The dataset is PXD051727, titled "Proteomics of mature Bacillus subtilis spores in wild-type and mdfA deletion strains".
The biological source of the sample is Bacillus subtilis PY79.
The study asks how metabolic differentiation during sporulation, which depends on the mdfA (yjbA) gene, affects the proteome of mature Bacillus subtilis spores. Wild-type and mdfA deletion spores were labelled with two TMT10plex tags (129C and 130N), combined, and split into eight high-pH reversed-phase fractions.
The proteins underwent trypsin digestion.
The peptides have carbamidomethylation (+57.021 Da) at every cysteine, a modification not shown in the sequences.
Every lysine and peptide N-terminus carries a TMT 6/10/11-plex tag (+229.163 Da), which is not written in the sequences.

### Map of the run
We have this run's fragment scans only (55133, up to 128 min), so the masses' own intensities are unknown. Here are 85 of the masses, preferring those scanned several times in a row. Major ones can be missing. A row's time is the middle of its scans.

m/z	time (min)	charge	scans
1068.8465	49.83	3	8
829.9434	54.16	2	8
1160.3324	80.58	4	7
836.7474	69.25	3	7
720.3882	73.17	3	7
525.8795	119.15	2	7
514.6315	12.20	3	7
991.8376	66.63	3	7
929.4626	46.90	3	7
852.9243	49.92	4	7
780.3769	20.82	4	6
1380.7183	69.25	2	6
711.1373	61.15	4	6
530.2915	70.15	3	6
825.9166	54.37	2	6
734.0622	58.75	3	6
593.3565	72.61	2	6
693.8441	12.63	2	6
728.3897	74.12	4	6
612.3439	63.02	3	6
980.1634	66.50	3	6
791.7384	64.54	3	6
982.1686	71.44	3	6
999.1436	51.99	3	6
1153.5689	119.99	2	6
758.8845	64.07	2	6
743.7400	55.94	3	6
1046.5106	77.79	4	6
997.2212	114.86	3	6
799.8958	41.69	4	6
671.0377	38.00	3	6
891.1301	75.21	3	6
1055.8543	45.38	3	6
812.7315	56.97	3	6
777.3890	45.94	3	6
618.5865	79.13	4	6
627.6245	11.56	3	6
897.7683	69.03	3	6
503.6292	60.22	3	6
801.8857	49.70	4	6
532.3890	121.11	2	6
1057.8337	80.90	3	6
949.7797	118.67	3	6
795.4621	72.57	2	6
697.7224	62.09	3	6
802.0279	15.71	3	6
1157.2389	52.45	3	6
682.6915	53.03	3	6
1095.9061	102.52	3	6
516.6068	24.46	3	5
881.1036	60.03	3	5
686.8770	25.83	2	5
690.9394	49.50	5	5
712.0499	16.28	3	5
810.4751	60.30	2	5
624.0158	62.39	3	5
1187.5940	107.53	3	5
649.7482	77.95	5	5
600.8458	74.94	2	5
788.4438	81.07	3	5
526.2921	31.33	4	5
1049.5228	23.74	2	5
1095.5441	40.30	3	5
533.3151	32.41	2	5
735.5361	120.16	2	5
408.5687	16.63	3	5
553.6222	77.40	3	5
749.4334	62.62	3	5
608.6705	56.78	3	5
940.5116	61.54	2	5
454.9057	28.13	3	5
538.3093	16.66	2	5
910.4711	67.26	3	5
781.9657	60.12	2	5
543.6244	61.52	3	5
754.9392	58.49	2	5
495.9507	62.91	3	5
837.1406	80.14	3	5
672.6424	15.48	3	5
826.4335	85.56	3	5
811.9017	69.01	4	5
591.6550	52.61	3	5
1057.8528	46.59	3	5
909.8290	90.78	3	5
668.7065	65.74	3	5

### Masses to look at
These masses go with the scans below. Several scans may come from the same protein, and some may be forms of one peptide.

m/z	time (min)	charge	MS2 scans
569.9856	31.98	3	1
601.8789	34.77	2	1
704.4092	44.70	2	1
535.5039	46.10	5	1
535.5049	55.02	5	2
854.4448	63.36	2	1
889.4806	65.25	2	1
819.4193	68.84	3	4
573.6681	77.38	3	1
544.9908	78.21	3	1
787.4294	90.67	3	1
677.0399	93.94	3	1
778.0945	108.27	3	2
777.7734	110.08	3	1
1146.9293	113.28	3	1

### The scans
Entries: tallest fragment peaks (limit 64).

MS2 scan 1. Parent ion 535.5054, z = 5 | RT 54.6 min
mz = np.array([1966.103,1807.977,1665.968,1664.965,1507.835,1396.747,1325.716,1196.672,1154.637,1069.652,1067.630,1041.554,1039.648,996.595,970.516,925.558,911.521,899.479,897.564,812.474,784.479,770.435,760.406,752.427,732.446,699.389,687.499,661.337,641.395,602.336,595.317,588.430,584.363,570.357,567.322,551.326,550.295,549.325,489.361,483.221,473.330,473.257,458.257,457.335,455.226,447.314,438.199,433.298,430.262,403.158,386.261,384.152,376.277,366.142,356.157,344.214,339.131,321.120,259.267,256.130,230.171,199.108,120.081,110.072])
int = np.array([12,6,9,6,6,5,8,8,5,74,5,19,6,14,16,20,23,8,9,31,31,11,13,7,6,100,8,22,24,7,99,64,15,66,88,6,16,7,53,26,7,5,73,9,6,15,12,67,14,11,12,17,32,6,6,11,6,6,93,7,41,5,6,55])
Assigned peaks:
699.389,internal-PEKD
595.317,b(3)
567.322,a(3)
458.257,b(2)
433.298,y(2)
570.357,y(3)
110.072,imm H
230.171,cleaved tag
376.277,y(1)
812.474,internal-PEKDI
641.395,y(4)
925.558,internal-PEKDII
1041.554,y(8)
970.516,y(7)
584.363,internal-PEK
430.262,a(2)
1966.103,y(14)
344.214,b(1)
770.435,y(5)
899.479,y(6)
602.336,internal-EKD
752.427,y(5)-H2O
1154.637,y(9)
Candidate peptides: {"NNHIPEKDIIAAEEAHGK": "very high, 99%"}

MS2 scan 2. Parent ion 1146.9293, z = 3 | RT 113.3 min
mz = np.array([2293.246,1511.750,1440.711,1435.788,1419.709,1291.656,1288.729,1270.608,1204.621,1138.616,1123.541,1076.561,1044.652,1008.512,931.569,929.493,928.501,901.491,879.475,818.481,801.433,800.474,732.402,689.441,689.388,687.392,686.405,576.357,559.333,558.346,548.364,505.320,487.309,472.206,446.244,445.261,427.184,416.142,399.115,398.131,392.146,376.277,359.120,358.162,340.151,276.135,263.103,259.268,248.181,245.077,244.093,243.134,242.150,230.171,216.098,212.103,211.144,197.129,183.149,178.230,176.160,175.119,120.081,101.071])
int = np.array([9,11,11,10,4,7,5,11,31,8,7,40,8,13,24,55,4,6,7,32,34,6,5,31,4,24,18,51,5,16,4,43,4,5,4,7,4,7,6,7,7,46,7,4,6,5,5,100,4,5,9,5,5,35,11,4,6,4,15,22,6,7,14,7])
Assigned peaks: nothing assigned
Candidate peptides: none found

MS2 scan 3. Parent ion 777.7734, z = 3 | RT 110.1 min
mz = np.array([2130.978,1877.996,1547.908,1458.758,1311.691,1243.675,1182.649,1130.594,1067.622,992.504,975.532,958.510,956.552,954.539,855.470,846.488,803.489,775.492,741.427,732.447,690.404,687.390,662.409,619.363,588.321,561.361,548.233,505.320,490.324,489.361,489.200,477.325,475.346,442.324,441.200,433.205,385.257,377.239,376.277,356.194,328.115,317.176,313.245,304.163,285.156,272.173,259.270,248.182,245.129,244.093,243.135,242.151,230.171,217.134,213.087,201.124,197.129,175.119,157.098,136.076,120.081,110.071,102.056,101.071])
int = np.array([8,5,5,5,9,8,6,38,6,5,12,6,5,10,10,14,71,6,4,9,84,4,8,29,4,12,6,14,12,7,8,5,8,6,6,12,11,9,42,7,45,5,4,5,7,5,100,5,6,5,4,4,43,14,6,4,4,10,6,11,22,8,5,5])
Assigned peaks:
690.404,b(4)
803.489,b(5)
328.115,internal-PDD
230.171,cleaved tag
376.277,y(1)
1130.594,b(8)
619.363,y(3)
120.081,imm F
846.488,y(5)
505.320,y(2)
975.532,y(6)
490.324,b(2)
561.361,b(3)
732.447,y(4)
377.239,b(1)
662.409,a(4)
1243.675,b(9)
958.510,y(6)-NH3
775.492,a(5)
441.200,internal-IPDD
213.087,internal-PD
102.056,imm E
244.093,internal-EN
243.135,internal-EI
Candidate peptides: {"FIAEIPDDLLENLNEK": "high, 90%"}

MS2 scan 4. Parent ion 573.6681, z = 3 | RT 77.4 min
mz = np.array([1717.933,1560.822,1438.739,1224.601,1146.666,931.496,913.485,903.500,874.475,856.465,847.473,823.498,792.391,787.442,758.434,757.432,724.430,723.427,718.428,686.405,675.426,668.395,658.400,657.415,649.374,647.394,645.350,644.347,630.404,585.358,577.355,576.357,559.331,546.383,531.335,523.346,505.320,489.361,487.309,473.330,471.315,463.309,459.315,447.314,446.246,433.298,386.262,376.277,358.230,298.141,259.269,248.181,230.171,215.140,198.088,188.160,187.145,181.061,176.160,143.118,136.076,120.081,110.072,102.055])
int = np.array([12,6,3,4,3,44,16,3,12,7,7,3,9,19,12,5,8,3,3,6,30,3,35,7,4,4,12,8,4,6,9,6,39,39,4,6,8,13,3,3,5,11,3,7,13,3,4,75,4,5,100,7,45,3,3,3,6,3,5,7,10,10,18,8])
Assigned peaks:
376.277,y(1)
230.171,cleaved tag
931.496,b(7)
546.383,y(3)
559.331,b(3)
658.400,b(4)
675.426,y(4)
787.442,b(5)
913.485,b(7)-H2O
446.246,b(2)
489.361,y(2)
874.475,b(6)
102.055,imm E
856.465,b(6)-H2O
657.415,y(4)-H2O
630.404,a(4)
531.335,a(3)
903.500,a(7)
Candidate peptides: {"SELVESGIEGLK": "very high, 99%"}

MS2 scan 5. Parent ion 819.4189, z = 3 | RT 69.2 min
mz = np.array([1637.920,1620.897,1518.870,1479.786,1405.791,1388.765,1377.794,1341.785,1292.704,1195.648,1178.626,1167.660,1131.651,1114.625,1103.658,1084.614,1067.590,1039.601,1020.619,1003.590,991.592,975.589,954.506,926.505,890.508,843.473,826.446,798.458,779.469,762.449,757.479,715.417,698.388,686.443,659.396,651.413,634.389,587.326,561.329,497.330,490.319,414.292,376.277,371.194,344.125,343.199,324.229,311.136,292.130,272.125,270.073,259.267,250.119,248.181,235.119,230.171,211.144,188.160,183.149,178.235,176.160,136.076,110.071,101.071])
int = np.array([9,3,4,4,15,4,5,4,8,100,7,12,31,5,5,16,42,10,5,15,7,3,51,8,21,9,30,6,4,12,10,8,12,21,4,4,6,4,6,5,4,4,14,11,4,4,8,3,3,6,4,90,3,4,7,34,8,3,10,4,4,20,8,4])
Assigned peaks:
1195.648,b(8)
954.506,b(6)
1067.590,b(7)
230.171,cleaved tag
1131.651,b(8)-CH4SO
826.446,b(5)
890.508,b(6)-CH4SO
136.076,imm Y
1003.590,b(7)-CH4SO
1405.791,b(10)
762.449,b(5)-CH4SO
1167.660,a(8)
698.388,b(4)
1039.601,a(7)
324.229,internal-PIL
110.071,imm H
1292.704,b(9)
926.505,a(6)
1178.626,b(8)-NH3
634.389,b(4)-CH4SO
561.329,b(3)
1377.794,a(10)
497.330,b(3)-CH4SO
1518.870,b(11)
414.292,b(2)
1388.765,b(10)-NH3
1341.785,b(10)-CH4SO
101.071,imm Q
Candidate peptides: {"ALM[Oxidation]HQQLQPILVENYQGND": "very high, 99%"}

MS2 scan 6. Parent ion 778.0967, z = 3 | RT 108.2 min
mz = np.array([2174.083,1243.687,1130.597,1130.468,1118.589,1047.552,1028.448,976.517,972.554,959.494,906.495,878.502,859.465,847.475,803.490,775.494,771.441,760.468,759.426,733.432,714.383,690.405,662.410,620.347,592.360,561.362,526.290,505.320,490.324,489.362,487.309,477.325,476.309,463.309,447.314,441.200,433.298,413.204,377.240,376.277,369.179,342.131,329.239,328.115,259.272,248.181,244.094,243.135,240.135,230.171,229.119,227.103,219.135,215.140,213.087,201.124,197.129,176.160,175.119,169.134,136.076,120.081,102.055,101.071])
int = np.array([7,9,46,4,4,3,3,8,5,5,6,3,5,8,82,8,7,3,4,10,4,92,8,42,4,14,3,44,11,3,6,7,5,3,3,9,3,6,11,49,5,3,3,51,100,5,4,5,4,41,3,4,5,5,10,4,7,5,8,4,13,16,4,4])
Compared with scan 3, this peptide measures about 0.97 Da heavier. The peaks in common include scan 3's b(2), b(3), b(4), b(5), b(8), b(9), y(1) and y(2). Moved by the same mass: scan 3's y(3) to 620.347, y(4) to 733.432, y(5) to 847.475, y(6) to 976.517.
Assigned peaks:
690.405,b(4)
803.490,b(5)
328.115,internal-PDD
376.277,y(1)
1130.597,b(8)
505.320,y(2)
620.347,y(3)
230.171,cleaved tag
120.081,imm F
561.362,b(3)
377.240,b(1)
490.324,b(2)
213.087,internal-PD
733.432,y(4)
1243.687,b(9)
441.200,internal-IPDD
775.494,a(5)
662.410,a(4)
976.517,y(6)
847.475,y(5)
487.309,y(2)-H2O
959.494,y(6)-NH3
243.135,internal-EI
215.140,internal-EI-CO
102.055,imm E
201.124,internal-DL-CO
244.094,internal-EN
229.119,internal-DL
Candidate peptides: {"FIAEIPDDLLENLN[Deamidated]EK": "very high, 99%"}

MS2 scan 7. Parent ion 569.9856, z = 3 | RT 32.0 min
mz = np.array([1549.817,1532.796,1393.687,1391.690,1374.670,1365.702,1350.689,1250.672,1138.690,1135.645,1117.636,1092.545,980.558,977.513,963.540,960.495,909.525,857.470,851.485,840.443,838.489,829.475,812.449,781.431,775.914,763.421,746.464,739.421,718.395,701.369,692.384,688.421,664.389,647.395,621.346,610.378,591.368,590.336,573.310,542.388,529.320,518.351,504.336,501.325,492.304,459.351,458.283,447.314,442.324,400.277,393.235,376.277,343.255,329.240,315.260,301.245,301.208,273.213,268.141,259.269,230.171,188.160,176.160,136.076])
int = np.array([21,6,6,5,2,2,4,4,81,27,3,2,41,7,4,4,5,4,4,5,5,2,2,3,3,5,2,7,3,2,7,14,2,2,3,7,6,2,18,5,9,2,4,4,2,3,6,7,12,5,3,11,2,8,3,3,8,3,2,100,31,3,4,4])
Assigned peaks:
230.171,cleaved tag
1135.645,y(8)
573.310,b(3)
688.421,y(5)
376.277,y(1)
447.314,y(2)
458.283,b(2)
591.368,y(4)
840.443,b(5)-NH3
851.485,y(6)
136.076,imm Y
1250.672,y(9)
857.470,b(5)
504.336,y(3)
315.260,a(1)
1117.636,y(8)-H2O
343.255,b(1)
1365.702,y(10)
829.475,a(5)
701.369,b(4)
Candidate peptides: {"IDDQRYPSGAK": "very high, 99%"}

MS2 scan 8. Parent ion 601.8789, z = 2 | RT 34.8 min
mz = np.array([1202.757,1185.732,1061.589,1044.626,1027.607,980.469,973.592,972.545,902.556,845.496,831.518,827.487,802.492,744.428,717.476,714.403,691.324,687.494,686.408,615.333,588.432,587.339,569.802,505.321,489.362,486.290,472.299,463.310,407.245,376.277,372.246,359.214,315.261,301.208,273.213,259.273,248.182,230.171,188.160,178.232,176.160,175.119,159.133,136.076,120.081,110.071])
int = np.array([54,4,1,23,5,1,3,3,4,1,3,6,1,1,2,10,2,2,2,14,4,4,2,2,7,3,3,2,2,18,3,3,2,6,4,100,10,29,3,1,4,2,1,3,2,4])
Assigned peaks:
1202.757,precursor
230.171,cleaved tag
376.277,y(1)
615.333,b(4)
714.403,b(5)
489.362,y(2)
301.208,b(1)
827.487,b(6)
902.556,y(6)
273.213,a(1)
587.339,a(4)
588.432,y(3)
486.290,b(3)
831.518,y(5)
372.246,b(2)
686.408,a(5)
717.476,y(4)
Candidate peptides: {"AANEVIK": "very high, 99%"}

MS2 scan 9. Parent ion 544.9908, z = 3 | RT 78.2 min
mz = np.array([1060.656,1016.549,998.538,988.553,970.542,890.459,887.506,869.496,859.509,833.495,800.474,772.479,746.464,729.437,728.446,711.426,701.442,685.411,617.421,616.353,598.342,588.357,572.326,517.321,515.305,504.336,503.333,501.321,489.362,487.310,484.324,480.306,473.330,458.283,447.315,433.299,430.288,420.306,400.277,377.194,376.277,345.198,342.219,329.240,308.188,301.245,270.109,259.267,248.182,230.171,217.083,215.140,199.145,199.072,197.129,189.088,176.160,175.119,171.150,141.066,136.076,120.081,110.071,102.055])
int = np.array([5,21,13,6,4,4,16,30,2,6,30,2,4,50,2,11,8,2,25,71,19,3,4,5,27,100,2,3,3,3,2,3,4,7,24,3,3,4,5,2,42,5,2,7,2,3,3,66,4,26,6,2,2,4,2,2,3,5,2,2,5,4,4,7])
Assigned peaks:
504.336,y(3)
616.353,b(4)
729.437,b(5)
376.277,y(1)
800.474,b(6)
869.496,b(7)-H2O
515.305,b(3)
230.171,cleaved tag
617.421,y(4)
447.315,y(2)
1016.549,b(8)
598.342,b(4)-H2O
887.506,b(7)
998.538,b(8)-H2O
711.426,b(5)-H2O
701.442,a(5)
102.055,imm E
329.240,b(1)
833.495,y(6)
988.553,a(8)
217.083,internal-DT
400.277,b(2)
199.072,internal-DT-H2O
746.464,y(5)
588.357,a(4)
301.245,a(1)
487.310,a(3)
430.288,y(2)-NH3
772.479,a(6)
189.088,internal-DT-CO
859.509,a(7)
728.446,y(5)-H2O
215.140,internal-TL
197.129,internal-TL-H2O
Candidate peptides: {"VADTLASEIGAK": "very high, 99%"}

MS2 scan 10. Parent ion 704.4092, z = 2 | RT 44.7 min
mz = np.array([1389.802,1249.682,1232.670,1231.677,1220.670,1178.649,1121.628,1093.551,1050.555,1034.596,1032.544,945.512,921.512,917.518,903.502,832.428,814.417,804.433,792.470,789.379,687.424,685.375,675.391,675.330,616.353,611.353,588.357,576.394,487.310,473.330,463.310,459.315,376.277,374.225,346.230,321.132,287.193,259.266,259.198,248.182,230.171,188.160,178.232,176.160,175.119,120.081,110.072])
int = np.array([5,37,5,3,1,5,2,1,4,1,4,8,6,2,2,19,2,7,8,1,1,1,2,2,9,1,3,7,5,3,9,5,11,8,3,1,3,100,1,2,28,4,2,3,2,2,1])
Assigned peaks:
230.171,cleaved tag
832.428,b(6)
376.277,y(1)
463.310,y(2)
616.353,b(4)
374.225,b(2)
945.512,b(7)
792.470,y(5)
804.433,a(6)
576.394,y(3)
921.512,y(6)
487.310,b(3)
459.315,a(3)
1032.544,b(8)
588.357,a(4)
287.193,b(1)
346.230,a(2)
917.518,a(7)
1121.628,y(8)
814.417,b(6)-H2O
903.502,y(6)-H2O
1034.596,y(7)
259.198,a(1)
687.424,y(4)-H2O
685.375,b(5)-H2O
Candidate peptides: {"GSIESEISK": "very high, 99%"}

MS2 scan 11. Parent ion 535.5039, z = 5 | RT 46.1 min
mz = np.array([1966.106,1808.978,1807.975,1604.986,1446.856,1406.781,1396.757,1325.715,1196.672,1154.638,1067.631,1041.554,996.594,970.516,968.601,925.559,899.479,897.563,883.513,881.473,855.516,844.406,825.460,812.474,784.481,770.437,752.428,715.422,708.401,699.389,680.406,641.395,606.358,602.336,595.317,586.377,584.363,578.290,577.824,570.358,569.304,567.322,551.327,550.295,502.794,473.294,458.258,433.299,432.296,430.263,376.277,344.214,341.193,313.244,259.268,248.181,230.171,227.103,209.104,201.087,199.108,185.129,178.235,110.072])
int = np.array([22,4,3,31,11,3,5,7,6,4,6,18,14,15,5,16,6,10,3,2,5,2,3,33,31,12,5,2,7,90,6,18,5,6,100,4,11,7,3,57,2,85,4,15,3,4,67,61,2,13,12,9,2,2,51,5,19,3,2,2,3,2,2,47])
Same precursor as scan 1, but 8 min earlier. Shared peaks include that scan's y(3), y(4), y(5), y(6), y(7), y(8), y(9) and y(14).
Assigned peaks:
595.317,b(3)
699.389,internal-PEKD
567.322,a(3)
458.258,b(2)
433.299,y(2)
570.358,y(3)
110.072,imm H
812.474,internal-PEKDI
1966.106,y(14)
230.171,cleaved tag
641.395,y(4)
1041.554,y(8)
925.559,internal-PEKDII
970.516,y(7)
430.263,a(2)
770.437,y(5)
376.277,y(1)
584.363,internal-PEK
344.214,b(1)
578.290,b(3)-NH3
708.401,b(4)
899.479,y(6)
680.406,a(4)
602.336,internal-EKD
752.428,y(5)-H2O
473.294,internal-KD
1154.638,y(9)
586.377,internal-KDI
199.108,internal-PE-CO
577.824,y(9)²⁺
1406.781,b(8)
227.103,internal-PE
881.473,y(6)-H2O
209.104,internal-AH
201.087,internal-AE
185.129,internal-IA
715.422,internal-EKDI
Candidate peptides: {"NNHIPEKDIIAAEEAHGK": "very high, 99%"}

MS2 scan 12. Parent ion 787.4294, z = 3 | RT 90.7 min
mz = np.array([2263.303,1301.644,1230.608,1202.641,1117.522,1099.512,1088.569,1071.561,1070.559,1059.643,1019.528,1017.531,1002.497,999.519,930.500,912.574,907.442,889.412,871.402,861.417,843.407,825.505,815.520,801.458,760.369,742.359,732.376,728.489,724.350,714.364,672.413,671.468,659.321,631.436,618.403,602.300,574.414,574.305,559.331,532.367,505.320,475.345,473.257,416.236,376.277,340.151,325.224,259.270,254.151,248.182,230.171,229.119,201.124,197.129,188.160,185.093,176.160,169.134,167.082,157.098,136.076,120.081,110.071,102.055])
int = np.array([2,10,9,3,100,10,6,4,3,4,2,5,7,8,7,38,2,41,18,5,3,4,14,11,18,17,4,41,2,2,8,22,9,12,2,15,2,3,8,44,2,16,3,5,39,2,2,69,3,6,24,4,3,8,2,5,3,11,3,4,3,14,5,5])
Assigned peaks:
1117.522,b(9)
532.367,y(3)
728.489,y(5)
889.412,b(7)
376.277,y(1)
912.574,y(7)
230.171,cleaved tag
760.369,b(6)
871.402,b(7)-H2O
742.359,b(6)-H2O
475.345,y(2)
602.300,b(4)
815.520,y(6)
120.081,imm F
631.436,y(4)
169.134,internal-PV-CO
1099.512,b(9)-H2O
1301.644,b(11)
659.321,b(5)
1230.608,b(10)
197.129,internal-PV
1002.497,b(8)
102.055,imm E
861.417,a(7)
416.236,b(2)
185.093,internal-PS
1059.643,y(8)
157.098,internal-VG
229.119,internal-LD
732.376,a(6)
201.124,internal-LD-CO
254.151,internal-PVG
167.082,internal-PS-H2O
574.305,a(4)
473.257,b(3)
Candidate peptides: {"GEGEGTELDIAFPSPVGVK": "very high, 99%"}
Apparently also in the isolation window: SLEIEESALTGESIPVVK, charge 3, m/z 787.12; its peaks: b(3) 559.331, y(3) 574.414, y(4) 671.468, b(4) 672.413, b(5) 801.458, b(6) 930.500, b(7) 1017.531, b(8) 1088.569

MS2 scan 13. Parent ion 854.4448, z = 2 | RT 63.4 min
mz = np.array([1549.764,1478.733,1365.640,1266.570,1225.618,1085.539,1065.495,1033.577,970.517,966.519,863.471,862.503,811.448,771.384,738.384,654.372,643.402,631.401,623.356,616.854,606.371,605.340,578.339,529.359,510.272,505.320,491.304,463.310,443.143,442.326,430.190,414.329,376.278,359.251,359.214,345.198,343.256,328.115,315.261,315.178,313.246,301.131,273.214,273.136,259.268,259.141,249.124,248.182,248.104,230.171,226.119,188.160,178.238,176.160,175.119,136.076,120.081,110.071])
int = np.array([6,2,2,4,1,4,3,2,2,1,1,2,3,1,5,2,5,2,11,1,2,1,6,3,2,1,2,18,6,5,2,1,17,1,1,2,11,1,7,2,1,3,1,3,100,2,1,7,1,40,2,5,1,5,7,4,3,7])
Assigned peaks:
230.171,cleaved tag
343.256,b(1)
623.356,y(5)
175.119,y(1)
315.261,a(1)
443.143,internal-PDDD
738.384,y(6)
643.402,b(4)
442.326,b(2)
1085.539,b(8)
1266.570,y(11)
1065.495,y(9)
120.081,imm F
529.359,b(3)
1365.640,y(12)
510.272,y(4)
970.517,b(7)
259.141,y(2)-NH3
328.115,internal-PDD
605.340,y(5)-H2O
414.329,a(2)
Candidate peptides: {"LVSNPDDDISFTR": "very high, 99%"}

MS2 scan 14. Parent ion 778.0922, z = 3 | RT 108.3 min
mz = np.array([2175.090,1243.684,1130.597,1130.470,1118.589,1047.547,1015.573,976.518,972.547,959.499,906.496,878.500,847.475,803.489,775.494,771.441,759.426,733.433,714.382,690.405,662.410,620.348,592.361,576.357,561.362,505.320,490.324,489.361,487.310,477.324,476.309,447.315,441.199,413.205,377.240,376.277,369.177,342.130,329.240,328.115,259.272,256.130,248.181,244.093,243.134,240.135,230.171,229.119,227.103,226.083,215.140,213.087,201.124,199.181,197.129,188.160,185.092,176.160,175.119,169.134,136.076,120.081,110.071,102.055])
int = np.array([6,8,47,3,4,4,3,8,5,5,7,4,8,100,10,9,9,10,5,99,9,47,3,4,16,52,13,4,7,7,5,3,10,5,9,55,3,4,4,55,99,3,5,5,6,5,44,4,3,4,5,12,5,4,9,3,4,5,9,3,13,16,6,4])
Same precursor as scan 6 and at about the same time. The peaks in common include scan 6's b(8), b(9), y(1), y(2), y(3), y(4), y(5) and y(6).
Assigned peaks:
803.489,b(5)
690.405,b(4)
328.115,internal-PDD
376.277,y(1)
505.320,y(2)
620.348,y(3)
1130.597,b(8)
230.171,cleaved tag
120.081,imm F
561.362,b(3)
490.324,b(2)
213.087,internal-PD
733.433,y(4)
775.494,a(5)
441.199,internal-IPDD
377.240,b(1)
662.410,a(4)
976.518,y(6)
847.475,y(5)
1243.684,b(9)
487.310,y(2)-H2O
243.134,internal-EI
959.499,y(6)-NH3
215.140,internal-EI-CO
201.124,internal-DL-CO
244.093,internal-EN
102.055,imm E
229.119,internal-DL
226.083,internal-EN-H2O
185.092,internal-PD-CO
1015.573,b(7)
Candidate peptides: {"FIAEIPDDLLENLN[Deamidated]EK": "very high, 99%"}

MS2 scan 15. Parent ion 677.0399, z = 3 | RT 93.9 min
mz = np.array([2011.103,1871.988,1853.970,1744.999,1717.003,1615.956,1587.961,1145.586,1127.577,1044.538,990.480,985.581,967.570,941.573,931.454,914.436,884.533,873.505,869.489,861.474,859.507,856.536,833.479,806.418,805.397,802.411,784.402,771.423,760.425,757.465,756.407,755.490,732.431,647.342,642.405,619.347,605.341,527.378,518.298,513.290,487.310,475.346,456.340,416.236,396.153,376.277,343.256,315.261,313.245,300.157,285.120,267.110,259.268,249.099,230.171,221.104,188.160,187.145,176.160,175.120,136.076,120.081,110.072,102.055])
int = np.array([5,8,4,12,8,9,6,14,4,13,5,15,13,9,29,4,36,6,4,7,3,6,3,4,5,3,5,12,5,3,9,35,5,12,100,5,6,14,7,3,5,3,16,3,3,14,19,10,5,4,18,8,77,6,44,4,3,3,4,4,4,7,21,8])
Assigned peaks:
642.405,b(4)
230.171,cleaved tag
884.533,b(6)
755.490,b(5)
931.454,y(5)
110.072,imm H
343.256,b(1)
285.120,y(2)
456.340,b(2)
985.581,b(7)
527.378,b(3)
1145.586,y(7)
967.570,b(7)-H2O
1044.538,y(6)
771.423,y(4)
647.342,internal-CKE
1744.999,b(11)
315.261,a(1)
1615.956,b(10)
102.055,imm E
267.110,y(2)-H2O
1717.003,a(11)
518.298,internal-CK
1587.961,a(10)
856.536,a(6)
487.310,internal-KE
760.425,internal-LCKE
784.402,internal-CKEH
732.431,internal-TLCK
300.157,internal-LAD
1127.577,y(7)-H2O
914.436,y(5)-NH3
396.153,y(3)-H2O
Candidate peptides: {"ILADLETLCKEHE": "very high, 99%"}

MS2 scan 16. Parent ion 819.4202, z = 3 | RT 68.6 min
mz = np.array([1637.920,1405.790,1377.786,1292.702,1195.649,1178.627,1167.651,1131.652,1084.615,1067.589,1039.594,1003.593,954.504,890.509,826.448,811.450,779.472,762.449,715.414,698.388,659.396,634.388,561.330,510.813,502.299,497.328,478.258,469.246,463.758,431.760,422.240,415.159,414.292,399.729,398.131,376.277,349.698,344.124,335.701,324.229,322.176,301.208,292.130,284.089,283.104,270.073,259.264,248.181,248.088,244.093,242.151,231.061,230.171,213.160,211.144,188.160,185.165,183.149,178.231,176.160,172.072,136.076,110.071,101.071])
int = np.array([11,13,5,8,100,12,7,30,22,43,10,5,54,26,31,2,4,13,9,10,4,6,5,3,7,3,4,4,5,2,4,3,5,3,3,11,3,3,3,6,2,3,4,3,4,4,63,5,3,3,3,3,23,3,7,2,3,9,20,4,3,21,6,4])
The same precursor as scan 5. The peaks in common include scan 5's b(3), b(4), b(5), b(6), b(7), b(8), b(9) and b(10).
Assigned peaks:
1195.649,b(8)
954.504,b(6)
1067.589,b(7)
826.448,b(5)
1131.652,b(8)-CH4SO
890.509,b(6)-CH4SO
230.171,cleaved tag
136.076,imm Y
762.449,b(5)-CH4SO
1405.790,b(10)
1178.627,b(8)-NH3
698.388,b(4)
1039.594,a(7)
183.149,internal-PI-CO
1292.702,b(9)
1167.651,a(8)
211.144,internal-PI
634.388,b(4)-CH4SO
110.071,imm H
324.229,internal-PIL
1377.786,a(10)
1003.593,b(7)-CH4SO
414.292,b(2)
561.330,b(3)
292.130,internal-YQ
101.071,imm Q
469.246,b(6)-NH3²⁺
244.093,internal-EN
231.061,y(2)-NH3
497.328,b(3)-CH4SO
248.088,y(2)
349.698,b(4)²⁺
301.208,b(1)
213.160,internal-LV
415.159,y(4)-H2O
172.072,internal-GN
242.151,internal-QL
185.165,internal-LV-CO
Candidate peptides: {"ALM[Oxidation]HQQLQPILVENYQGND": "very high, 99%"}

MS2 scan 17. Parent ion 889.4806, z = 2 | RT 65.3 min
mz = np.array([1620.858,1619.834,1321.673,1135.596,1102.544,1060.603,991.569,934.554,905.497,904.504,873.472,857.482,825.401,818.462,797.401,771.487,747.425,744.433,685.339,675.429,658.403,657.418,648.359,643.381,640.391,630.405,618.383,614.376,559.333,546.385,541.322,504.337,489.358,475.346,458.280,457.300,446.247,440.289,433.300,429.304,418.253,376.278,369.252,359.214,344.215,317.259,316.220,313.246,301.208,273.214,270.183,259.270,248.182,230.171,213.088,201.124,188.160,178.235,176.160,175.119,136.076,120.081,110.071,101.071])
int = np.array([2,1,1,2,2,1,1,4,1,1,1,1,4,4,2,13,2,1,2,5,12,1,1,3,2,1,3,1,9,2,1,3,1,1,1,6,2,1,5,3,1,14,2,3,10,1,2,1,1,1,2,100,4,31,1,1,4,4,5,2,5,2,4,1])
Assigned peaks:
230.171,cleaved tag
376.278,y(1)
658.403,y(4)-NH3
344.215,b(1)
457.300,b(2)
675.429,y(4)
643.381,b(3)
429.304,a(2)
546.385,y(3)
1102.544,b(7)
316.220,a(1)
873.472,b(5)
657.418,y(4)-H2O
744.433,b(4)
489.358,y(2)
904.504,y(6)
Candidate peptides: {"NLWTENDEGIK with an M+1 precursor": "very high, 99%"}

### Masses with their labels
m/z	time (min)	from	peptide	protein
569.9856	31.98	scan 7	IDDQRYPSGAK	nrnA
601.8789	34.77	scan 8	AANEVIK	pcrA
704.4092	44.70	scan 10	GSIESEISK	ybcI
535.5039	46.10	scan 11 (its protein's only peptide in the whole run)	NNHIPEKDIIAAEEAHGK	yoyE (rests on one peptide)
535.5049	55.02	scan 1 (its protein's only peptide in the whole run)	NNHIPEKDIIAAEEAHGK	yoyE (rests on one peptide)
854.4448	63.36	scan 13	LVSNPDDDISFTR	pcrA
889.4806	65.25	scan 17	NLWTENDEGIK with an M+1 precursor	pcrA
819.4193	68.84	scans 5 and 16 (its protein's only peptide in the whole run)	ALM[Oxidation]HQQLQPILVENYQGND	dpaB (rests on one peptide)
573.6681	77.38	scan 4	SELVESGIEGLK	ybcI
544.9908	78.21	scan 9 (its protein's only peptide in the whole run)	VADTLASEIGAK	znuA (rests on one peptide)
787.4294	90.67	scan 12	GEGEGTELDIAFPSPVGVK	pcrA
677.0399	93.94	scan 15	ILADLETLCKEHE	nrnA
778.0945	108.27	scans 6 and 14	FIAEIPDDLLENLN[Deamidated]EK	pcrA
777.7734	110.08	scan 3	FIAEIPDDLLENLNEK	pcrA
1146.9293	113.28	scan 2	unassigned	-

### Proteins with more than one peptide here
- Scans 3, 6, 8, 12, 13, 14 and 17: 5 peptides of ATP-dependent DNA helicase PcrA (pcrA, O34580). These scans cover residues 295-301, 310-320, 401-413, 638-653 and 709-727 of its 739 residues.
- Scans 4 and 10: 2 peptides of Uncharacterized protein YbcI (ybcI, O34380). These scans cover residues 6-14 and 70-81 of its 124 residues.
- Scans 7 and 15: 2 peptides of Bifunctional oligoribonuclease and PAP phosphatase NrnA (nrnA, O34600). These scans cover residues 87-97 and 301-313 of its 313 residues.